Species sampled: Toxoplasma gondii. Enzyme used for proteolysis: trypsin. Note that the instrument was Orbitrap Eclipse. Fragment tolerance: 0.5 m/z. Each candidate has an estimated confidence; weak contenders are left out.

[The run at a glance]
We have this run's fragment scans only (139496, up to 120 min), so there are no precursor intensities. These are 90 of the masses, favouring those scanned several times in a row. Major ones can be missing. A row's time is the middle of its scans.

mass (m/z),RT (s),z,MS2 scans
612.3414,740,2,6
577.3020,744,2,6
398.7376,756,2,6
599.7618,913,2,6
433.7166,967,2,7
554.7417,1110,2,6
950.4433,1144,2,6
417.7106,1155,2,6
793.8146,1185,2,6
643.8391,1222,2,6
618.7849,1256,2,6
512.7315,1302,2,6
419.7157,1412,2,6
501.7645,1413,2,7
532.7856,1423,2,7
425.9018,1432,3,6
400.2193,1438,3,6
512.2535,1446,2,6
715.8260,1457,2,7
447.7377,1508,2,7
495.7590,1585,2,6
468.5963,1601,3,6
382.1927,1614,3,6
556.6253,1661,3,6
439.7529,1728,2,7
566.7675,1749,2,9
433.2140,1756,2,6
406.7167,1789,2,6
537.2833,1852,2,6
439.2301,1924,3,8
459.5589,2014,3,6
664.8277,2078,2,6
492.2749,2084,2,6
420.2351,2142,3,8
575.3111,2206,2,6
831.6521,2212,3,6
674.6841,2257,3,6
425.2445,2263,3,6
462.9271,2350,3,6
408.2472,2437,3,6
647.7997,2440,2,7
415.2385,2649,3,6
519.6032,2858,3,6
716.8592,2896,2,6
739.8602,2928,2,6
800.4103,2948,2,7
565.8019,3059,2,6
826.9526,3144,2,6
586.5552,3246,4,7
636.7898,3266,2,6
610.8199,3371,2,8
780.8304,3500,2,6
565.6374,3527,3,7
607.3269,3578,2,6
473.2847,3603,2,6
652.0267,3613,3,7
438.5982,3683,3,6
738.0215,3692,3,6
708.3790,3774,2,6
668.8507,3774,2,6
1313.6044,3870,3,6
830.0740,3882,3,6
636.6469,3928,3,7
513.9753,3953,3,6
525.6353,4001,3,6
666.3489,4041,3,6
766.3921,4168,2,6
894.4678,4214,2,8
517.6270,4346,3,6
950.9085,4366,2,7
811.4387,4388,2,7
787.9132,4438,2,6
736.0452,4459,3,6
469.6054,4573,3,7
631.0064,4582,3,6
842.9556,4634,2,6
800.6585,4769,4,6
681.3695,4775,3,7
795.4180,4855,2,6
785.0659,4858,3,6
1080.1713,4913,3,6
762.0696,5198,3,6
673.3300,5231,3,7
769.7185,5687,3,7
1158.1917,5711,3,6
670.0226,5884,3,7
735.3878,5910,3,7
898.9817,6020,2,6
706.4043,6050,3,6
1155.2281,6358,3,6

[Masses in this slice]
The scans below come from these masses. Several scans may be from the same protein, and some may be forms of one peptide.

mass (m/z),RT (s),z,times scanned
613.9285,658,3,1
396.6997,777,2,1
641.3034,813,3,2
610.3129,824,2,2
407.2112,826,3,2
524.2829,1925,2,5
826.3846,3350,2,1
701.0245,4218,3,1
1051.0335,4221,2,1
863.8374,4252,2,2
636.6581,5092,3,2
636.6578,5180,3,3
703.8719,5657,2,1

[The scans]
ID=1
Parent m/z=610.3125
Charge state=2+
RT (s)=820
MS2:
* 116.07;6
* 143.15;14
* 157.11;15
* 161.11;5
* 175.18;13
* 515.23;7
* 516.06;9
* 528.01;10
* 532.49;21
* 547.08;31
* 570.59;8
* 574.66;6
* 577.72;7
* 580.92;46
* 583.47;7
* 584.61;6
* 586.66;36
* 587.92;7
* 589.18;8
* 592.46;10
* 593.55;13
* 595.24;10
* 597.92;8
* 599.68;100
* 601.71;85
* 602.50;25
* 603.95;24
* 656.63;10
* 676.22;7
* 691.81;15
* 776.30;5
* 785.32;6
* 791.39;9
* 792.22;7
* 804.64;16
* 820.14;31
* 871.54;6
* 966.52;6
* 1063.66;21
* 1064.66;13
Plausible peptides:
- RPPASGSAFSSR (fairly high, 90%)
Source protein: Uncharacterized protein (TGME49_211850, A0A125YRD9)
Fragment matches:
precursor-H2O^2	601.71
y11	1063.66
y11^2	532.49
y1-H2O	157.11
y11 M+1	1064.66
y1	175.18
b9	871.54
y10	966.52

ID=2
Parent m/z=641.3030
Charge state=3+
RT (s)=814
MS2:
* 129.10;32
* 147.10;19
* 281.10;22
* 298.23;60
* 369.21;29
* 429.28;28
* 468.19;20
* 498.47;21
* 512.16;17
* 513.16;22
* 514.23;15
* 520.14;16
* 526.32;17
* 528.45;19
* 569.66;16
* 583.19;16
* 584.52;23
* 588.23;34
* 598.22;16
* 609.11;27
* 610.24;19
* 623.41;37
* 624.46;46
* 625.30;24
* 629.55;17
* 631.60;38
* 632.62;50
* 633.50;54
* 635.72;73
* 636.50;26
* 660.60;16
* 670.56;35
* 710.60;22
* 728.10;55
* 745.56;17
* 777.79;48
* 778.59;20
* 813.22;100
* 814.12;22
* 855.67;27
Plausible peptides:
- C[Carbamidomethyl]HAVN[Deamidated]GDRHDVGVASQAK (fairly high, 90%)
Source protein: MerC mercury resistance protein (TGME49_263240, A0A125YWL3)
Fragment matches:
y16^2	813.22
precursor-H2O^3	635.72
b2	298.23
y14^2	728.10
y15^2	777.79
b11^2	631.60
y13^2	670.56
y17^3	588.23
y1-H2O	129.10
b3	369.21
y11^2	584.52
b4	468.19
y1	147.10
b14^2	745.56
b12^2 or y7	660.60
b5	583.19

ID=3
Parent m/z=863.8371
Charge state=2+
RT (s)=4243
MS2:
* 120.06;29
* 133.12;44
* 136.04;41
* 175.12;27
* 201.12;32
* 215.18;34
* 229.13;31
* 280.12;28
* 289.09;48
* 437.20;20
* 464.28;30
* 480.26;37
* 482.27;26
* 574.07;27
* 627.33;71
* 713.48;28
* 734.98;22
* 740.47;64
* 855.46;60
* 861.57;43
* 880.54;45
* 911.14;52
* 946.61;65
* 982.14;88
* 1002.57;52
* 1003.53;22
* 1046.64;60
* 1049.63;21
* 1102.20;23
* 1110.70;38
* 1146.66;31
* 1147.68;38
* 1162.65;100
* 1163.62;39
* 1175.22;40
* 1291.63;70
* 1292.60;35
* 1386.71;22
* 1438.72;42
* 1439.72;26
Plausible peptides:
- AGC[Carbamidomethyl]FEC[Carbamidomethyl]FDIYC[Carbamidomethyl]ER (high, 99%)
Source protein: Uncharacterized protein (TGME49_211850, A0A125YRD9)
Fragment matches:
y8	1162.65
y4	627.33
y9	1291.63
y5	740.47
y6	855.46
y7	1002.57
b3	289.09
y10	1438.72
Y immonium	136.04
y8 M+1	1163.62
y9 M+1	1292.60
y3	464.28
F immonium	120.06
y1	175.12
y10 M+1	1439.72
y7 M+1	1003.53

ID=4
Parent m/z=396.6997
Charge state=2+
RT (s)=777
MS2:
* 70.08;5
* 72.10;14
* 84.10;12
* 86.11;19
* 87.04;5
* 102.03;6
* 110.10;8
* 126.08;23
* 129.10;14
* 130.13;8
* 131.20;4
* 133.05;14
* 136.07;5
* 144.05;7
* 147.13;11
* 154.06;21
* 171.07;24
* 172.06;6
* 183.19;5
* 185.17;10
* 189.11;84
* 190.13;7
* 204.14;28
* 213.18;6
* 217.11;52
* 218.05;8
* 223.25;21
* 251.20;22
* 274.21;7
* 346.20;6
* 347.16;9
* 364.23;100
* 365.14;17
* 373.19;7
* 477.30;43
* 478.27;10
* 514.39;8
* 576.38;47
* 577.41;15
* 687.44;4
Plausible peptides:
- SEVIC[Carbamidomethyl]GK (high, 99%)
Source protein: Uncharacterized protein (TGME49_211850, A0A125YRD9)
Fragment matches:
y3	364.23
a2	189.11
b2	217.11
y5	576.38
y4	477.30
y2	204.14
L/I immonium	86.11
y3 M+1	365.14
y5 M+1	577.41
y1-H2O	129.10
V immonium	72.10
y1	147.13
y4 M+1	478.27
y3-NH3	347.16
y3-H2O	346.20
y6-H2O	687.44

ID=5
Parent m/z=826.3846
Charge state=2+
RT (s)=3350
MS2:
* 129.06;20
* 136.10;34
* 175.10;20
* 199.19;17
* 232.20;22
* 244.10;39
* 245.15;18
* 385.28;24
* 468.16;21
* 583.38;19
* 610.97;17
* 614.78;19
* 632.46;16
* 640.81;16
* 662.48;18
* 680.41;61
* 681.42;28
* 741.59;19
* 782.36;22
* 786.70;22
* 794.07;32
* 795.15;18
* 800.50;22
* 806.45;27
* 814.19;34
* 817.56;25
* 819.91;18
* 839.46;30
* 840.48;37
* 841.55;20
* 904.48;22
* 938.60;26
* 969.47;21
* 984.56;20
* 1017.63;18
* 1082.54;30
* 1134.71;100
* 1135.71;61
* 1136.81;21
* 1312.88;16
Plausible peptides: no reliable match

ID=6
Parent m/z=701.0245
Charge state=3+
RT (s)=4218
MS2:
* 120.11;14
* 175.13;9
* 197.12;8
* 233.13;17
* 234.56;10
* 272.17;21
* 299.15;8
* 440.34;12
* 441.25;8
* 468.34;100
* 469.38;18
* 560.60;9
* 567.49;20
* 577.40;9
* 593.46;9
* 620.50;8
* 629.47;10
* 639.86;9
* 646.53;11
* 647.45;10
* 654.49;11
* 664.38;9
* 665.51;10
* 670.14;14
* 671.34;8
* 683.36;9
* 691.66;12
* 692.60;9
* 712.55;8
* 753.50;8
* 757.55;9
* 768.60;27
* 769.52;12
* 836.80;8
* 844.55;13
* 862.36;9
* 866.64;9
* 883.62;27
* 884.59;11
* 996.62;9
Plausible peptides:
- FLSQTSPTDQLDNSVPVPR (high, 99%)
Source protein: Transmembrane protein (TGME49_240780, A0A125YI26)
Fragment matches:
y4	468.34
y8	883.62
y7	768.60
y2	272.17
y5	567.49
y4 M+1	469.38
F immonium	120.11
b8-H2O	844.55
y7 M+1	769.52
y6	654.49
y8 M+1	884.59
y9	996.62
b5	577.40
y1	175.13
b6	664.38
y11^2	620.50

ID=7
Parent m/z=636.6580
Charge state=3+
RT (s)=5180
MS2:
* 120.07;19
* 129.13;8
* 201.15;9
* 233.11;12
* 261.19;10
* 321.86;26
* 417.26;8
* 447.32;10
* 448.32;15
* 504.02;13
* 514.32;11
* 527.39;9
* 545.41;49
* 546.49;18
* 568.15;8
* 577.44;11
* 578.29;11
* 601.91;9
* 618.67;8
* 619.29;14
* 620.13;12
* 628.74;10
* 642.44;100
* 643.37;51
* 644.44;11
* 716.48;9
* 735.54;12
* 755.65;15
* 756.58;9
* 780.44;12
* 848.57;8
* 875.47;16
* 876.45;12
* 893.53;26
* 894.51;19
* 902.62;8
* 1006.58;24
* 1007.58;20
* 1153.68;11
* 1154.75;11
Plausible peptides:
- DPLHDDSLLM[Oxidation]IPPPGFK (high, 99%)
Source protein: Uncharacterized protein (TGME49_211850, A0A125YRD9)
Fragment matches:
y6	642.44
y6 M+1	643.37
y5	545.41
y6^2	321.86
b8	893.53
b9	1006.58
F immonium	120.07
y5 M+1	546.49
b8-H2O	875.47
y7	755.65
y4	448.32
b9^2	504.02
b7	780.44
b5	578.29
b10^2	577.44
b10	1153.68
b8^2	447.32
y5-H2O	527.39
y7 M+1	756.58
y8	902.62
y15^2	848.57
y1-H2O	129.13

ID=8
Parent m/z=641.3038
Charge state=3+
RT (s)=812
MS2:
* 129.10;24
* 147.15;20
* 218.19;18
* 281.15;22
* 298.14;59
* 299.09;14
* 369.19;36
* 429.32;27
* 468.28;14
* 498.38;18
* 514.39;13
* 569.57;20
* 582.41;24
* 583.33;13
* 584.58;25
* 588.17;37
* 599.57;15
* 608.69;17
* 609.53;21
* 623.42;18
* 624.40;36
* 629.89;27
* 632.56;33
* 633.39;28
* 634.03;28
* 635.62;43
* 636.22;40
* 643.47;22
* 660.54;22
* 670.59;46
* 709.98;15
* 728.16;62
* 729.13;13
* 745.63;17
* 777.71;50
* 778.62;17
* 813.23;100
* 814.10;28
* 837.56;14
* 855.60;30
The same precursor as scan 2 and at about the same time. Recurring here: that scan's b14^2, y1, y11^2, y13^2, y14^2, y15^2, y16^2 and y17^3.
Plausible peptides:
- C[Carbamidomethyl]HAVN[Deamidated]GDRHDVGVASQAK (high, 98%)
Source protein: MerC mercury resistance protein (TGME49_263240, A0A125YWL3)
Fragment matches:
y16^2	813.23
y14^2	728.16
b2	298.14
y15^2	777.71
y13^2	670.59
precursor-H2O^3	635.62
y17^3	588.17
b3	369.19
y11^2	584.58
b10^2	582.41
y1-H2O	129.10
y7-NH3	643.47
y7 or b12^2	660.54
y1	147.15
y2	218.19
b14^2	745.63
b13^2	709.98
b4	468.28

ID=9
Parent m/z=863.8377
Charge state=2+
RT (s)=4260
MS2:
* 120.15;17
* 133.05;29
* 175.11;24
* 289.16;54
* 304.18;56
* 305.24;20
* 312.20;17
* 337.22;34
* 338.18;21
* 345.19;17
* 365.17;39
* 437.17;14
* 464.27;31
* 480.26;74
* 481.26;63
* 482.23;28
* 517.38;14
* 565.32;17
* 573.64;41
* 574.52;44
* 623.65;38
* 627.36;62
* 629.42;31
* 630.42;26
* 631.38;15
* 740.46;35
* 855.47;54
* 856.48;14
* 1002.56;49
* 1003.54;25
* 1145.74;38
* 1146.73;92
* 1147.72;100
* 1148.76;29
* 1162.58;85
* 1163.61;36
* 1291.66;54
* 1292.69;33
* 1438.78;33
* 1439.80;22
Same precursor as scan 3 and at about the same time. Recurring here: that scan's y3, y4, y5, y6, y7, y8, y9 and y10.
Plausible peptides:
- AGC[Carbamidomethyl]FEC[Carbamidomethyl]FDIYC[Carbamidomethyl]ER (high, 99%)
Source protein: Uncharacterized protein (TGME49_211850, A0A125YRD9)
Fragment matches:
y8	1162.58
y4	627.36
y2	304.18
b3	289.16
y6	855.47
y9	1291.66
y7	1002.56
y8 M+1	1163.61
y5	740.46
y9 M+1	1292.69
y10	1438.78
y3	464.27
y7 M+1	1003.54
y1	175.11
y10 M+1	1439.80
F immonium	120.15
b5	565.32
y6 M+1	856.48

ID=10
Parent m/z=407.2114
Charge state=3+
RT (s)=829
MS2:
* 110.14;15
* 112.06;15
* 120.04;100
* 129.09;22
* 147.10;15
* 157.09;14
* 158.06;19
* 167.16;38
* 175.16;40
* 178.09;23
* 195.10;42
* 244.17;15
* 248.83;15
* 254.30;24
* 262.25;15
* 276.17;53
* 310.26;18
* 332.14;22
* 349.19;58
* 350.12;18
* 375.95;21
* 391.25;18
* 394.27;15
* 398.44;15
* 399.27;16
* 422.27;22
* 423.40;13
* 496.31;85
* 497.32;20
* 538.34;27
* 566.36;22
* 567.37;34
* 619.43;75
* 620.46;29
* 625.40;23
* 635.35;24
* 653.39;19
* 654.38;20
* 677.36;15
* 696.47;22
Plausible peptides:
- RPPASGSAFSSR (high, 99%)
Source protein: Uncharacterized protein (TGME49_211850, A0A125YRD9)
Fragment matches:
F immonium	120.04
y4	496.31
y3	349.19
y1	175.16
y5	567.37
b2	254.30
b7-H2O	635.35
b4	422.27
a1	129.09
b6	566.36
y4 M+1	497.32
y6	654.38
b7	653.39
y3 M+1	350.12
y2	262.25
a4	394.27
y2-H2O	244.17
y4^2	248.83

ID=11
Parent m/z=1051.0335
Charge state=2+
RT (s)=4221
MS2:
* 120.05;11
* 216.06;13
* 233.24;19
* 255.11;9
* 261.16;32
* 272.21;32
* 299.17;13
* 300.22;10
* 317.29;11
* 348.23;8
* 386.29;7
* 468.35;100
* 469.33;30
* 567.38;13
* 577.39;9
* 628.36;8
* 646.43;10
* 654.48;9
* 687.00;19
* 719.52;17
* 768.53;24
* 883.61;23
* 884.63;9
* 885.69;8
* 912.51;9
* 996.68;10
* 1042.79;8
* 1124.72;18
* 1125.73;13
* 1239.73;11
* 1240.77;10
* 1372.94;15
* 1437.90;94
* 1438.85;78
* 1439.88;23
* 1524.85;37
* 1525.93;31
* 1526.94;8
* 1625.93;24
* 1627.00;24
The same neutral mass as scan 6, in a different charge state and at about the same time. Shared peaks include that scan's b5, y2, y4, y5, y6, y7, y8 and y9.
Plausible peptides:
- FLSQTSPTDQLDNSVPVPR (high, 99%)
Source protein: Transmembrane protein (TGME49_240780, A0A125YI26)
Fragment matches:
y4	468.35
y13	1437.90
y13 M+1	1438.85
y14	1524.85
y2	272.21
b2	261.16
y14 M+1	1525.93
y4 M+1	469.33
y15	1625.93
y7	768.53
y15 M+1	1627.00
y8	883.61
a2	233.24
y10	1124.72
y13^2	719.52
y10 M+1	1125.73
y5	567.38
y11	1239.73
b6-H2O	646.43
y11 M+1	1240.77
y9	996.68
y8 M+1	884.63
b5	577.39
y6	654.48
b3	348.23
precursor-NH3^2	1042.79

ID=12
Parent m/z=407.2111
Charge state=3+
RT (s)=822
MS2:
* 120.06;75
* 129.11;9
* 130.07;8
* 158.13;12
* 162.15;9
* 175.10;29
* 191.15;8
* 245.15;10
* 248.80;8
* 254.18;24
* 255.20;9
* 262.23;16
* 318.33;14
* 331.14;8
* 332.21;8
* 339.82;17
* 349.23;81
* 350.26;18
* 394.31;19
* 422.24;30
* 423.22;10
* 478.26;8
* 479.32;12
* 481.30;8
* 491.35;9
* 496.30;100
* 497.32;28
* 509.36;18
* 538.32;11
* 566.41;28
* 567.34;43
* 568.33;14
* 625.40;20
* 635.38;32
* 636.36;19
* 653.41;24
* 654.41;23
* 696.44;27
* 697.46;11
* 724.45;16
The same precursor as scan 10 and at about the same time. Recurring here: scan 10's b6, b7, y1, y2, y3, y4, y4^2 and y5.
Plausible peptides:
- RPPASGSAFSSR (high, 99%)
Source protein: Uncharacterized protein (TGME49_211850, A0A125YRD9)
Fragment matches:
y4	496.30
y3	349.23
F immonium	120.06
y5	567.34
b7-H2O	635.38
b4	422.24
y1	175.10
y4 M+1	497.32
b6	566.41
b7	653.41
b2	254.18
a4	394.31
b5	509.36
y3 M+1	350.26
b8	724.45
y2	262.23
b7-H2O^2	318.33
y5 M+1	568.33
y4-NH3	479.32
y1-NH3	158.13
y2-NH3	245.15
b4 M+1	423.22
b5-H2O	491.35
a1	129.11
y4-H2O	478.26
y4^2	248.80
y3-NH3	332.21
a5	481.30

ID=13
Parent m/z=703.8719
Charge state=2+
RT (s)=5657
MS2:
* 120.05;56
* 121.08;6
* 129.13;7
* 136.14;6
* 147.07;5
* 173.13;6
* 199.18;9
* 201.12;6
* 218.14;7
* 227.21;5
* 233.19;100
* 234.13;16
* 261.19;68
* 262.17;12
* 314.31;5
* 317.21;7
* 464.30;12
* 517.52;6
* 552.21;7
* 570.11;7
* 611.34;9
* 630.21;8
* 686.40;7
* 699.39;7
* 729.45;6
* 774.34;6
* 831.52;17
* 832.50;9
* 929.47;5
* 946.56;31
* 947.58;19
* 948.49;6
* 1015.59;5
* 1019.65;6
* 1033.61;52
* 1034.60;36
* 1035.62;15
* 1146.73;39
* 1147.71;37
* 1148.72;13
Plausible peptides: no confident match

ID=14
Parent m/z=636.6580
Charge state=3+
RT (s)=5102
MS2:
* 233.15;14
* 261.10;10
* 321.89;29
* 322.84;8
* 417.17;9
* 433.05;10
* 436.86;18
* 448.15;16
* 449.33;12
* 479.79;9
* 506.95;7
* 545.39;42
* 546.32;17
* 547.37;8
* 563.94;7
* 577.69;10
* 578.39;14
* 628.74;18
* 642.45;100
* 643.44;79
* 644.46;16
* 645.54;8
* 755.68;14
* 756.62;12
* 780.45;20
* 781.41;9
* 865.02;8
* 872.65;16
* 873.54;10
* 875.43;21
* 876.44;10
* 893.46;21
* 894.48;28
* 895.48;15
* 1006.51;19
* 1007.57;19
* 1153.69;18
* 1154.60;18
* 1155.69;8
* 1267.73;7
Same precursor as scan 7. Recurring here: scan 7's b9, b10, b10^2, y4, y5, y6, y6^2 and y7.
Plausible peptides:
- DPLHDDSLLM[Oxidation]IPPPGFK (high, 99%)
Source protein: Uncharacterized protein (TGME49_211850, A0A125YRD9)
Fragment matches:
y6	642.45
y5	545.39
y6^2	321.89
b8-H2O	875.43
b8	893.46
b7	780.45
b9	1006.51
b10	1153.69
y5 M+1	546.32
y4	448.15
b16-H2O^2	872.65
b5	578.39
y7	755.68
b8-H2O M+1	876.44
b10^2	577.69
b7 M+1	781.41

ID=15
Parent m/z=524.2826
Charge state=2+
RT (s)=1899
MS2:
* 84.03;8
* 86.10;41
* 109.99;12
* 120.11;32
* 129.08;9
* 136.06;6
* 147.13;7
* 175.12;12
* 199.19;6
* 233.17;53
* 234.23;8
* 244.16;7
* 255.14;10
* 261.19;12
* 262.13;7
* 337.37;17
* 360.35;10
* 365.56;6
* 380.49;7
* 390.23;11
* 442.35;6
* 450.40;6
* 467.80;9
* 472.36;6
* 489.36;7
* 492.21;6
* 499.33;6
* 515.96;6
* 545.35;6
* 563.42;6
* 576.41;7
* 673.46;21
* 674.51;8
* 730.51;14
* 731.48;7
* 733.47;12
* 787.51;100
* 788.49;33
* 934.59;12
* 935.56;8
Plausible peptides:
- LFGGPSVSQR (high, 99%)
Source protein: Uncharacterized protein (TGME49_211850, A0A125YRD9)
Fragment matches:
y8	787.51
a2	233.17
y8 M+1	788.49
F immonium	120.11
y6	673.46
y6^2	337.37
y7	730.51
y9	934.59
b2	261.19
y1	175.12
y3	390.23
y9^2	467.80
y6 M+1	674.51
y9 M+1	935.56
y5	576.41
y4	489.36
y7 M+1	731.48

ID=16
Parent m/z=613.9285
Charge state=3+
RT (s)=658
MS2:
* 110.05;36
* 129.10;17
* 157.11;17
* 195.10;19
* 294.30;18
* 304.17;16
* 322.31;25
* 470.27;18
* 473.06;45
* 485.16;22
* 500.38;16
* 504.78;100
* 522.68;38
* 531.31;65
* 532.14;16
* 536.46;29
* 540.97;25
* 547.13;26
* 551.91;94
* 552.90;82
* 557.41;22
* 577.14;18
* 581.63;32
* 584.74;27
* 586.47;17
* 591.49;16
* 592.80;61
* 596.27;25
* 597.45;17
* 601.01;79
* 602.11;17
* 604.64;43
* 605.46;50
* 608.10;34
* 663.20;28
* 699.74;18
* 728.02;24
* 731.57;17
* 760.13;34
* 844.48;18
Plausible peptides:
- AIHGHGAAGSHTC[Carbamidomethyl]C[Carbamidomethyl]EM[Oxidation]K (low, 60%)
Source protein: MerC mercury resistance protein (TGME49_263240, A0A125YWL3), if the peptide is right
Fragment matches:
H immonium	110.05
y14^2	760.13
precursor-H2O^3	608.10
y12^2	663.20
b3	322.31
y6	844.48
y2	294.30
y13^2	731.57
a2	157.11
y1-H2O	129.10
b3-H2O	304.17

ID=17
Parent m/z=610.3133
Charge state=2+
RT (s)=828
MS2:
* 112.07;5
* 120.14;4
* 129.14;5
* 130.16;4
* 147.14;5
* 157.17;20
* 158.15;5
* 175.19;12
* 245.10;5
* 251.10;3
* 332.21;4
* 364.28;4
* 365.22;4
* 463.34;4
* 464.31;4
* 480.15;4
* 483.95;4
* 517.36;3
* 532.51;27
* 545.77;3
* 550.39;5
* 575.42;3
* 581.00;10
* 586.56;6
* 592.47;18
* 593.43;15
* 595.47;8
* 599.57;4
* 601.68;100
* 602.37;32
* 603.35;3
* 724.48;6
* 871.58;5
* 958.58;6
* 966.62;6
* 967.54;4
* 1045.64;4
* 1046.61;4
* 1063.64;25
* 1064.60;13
Same precursor as scan 1 and at about the same time. Recurring here: that scan's b9, y1, y10, y11 and y11^2.
Plausible peptides:
- RPPASGSAFSSR (high, 99%)
Source protein: Uncharacterized protein (TGME49_211850, A0A125YRD9)
Fragment matches:
precursor-H2O^2	601.68
y11^2	532.51
y11	1063.64
y1-H2O	157.17
y11 M+1	1064.60
y1	175.19
y10	966.62
b8	724.48
b10	958.58
b9	871.58
a1	129.14
y5-NH3	550.39
y10^2	483.95
y10 M+1	967.54
y3-NH3	332.21
F immonium	120.14

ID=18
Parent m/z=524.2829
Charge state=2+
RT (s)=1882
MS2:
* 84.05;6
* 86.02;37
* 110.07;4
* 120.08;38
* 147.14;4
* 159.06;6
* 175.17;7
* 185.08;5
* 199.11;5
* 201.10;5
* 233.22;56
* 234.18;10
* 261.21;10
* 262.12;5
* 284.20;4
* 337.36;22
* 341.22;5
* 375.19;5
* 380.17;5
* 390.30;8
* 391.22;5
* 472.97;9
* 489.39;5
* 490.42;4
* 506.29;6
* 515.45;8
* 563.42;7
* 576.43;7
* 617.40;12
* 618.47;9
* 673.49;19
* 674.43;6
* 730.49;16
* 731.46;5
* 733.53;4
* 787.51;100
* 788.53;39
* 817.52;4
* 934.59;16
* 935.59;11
The same precursor as scan 15 and at about the same time. The peaks in common include scan 15's y3, y4, y5, y6, y6^2, y7, y8 and y9.
Plausible peptides:
- LFGGPSVSQR (high, 99%)
Source protein: Uncharacterized protein (TGME49_211850, A0A125YRD9)
Fragment matches:
y8	787.51
a2	233.22
y8 M+1	788.53
F immonium	120.08
y6^2	337.36
y6	673.49
y9	934.59
y7	730.49
y9 M+1	935.59
b2	261.21
y3	390.30
precursor-H2O^2	515.45
y5	576.43
y1	175.17
y6 M+1	674.43
y7 M+1	731.46
b4	375.19
y4	489.39

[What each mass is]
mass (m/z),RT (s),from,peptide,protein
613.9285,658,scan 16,AIHGHGAAGSHTC[Carbamidomethyl]C[Carbamidomethyl]EM[Oxidation]K (uncertain),"MerC mercury resistance protein (A0A125YWL3), if the peptide is right"
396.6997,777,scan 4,SEVIC[Carbamidomethyl]GK,Uncharacterized protein (A0A125YRD9)
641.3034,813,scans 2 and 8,C[Carbamidomethyl]HAVN[Deamidated]GDRHDVGVASQAK,MerC mercury resistance protein (A0A125YWL3)
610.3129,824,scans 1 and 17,RPPASGSAFSSR,Uncharacterized protein (A0A125YRD9)
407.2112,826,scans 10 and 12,RPPASGSAFSSR,Uncharacterized protein (A0A125YRD9)
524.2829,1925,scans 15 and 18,LFGGPSVSQR,Uncharacterized protein (A0A125YRD9)
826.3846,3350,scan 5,unknown,-
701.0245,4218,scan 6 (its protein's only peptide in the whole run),FLSQTSPTDQLDNSVPVPR,Transmembrane protein (A0A125YI26) (rests on one peptide)
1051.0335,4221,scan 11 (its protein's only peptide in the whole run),FLSQTSPTDQLDNSVPVPR,Transmembrane protein (A0A125YI26) (rests on one peptide)
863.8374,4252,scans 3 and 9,AGC[Carbamidomethyl]FEC[Carbamidomethyl]FDIYC[Carbamidomethyl]ER,Uncharacterized protein (A0A125YRD9)
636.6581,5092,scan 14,DPLHDDSLLM[Oxidation]IPPPGFK,Uncharacterized protein (A0A125YRD9)
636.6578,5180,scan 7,DPLHDDSLLM[Oxidation]IPPPGFK,Uncharacterized protein (A0A125YRD9)
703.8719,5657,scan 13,unknown,-

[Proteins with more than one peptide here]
- Scans 1, 3, 4, 7, 9, 10, 12, 14, 15, 17 and 18: 5 peptides of Uncharacterized protein (TGME49_211850, A0A125YRD9). These scans cover residues 10-26, 31-50 and 79-100 of its 173 residues.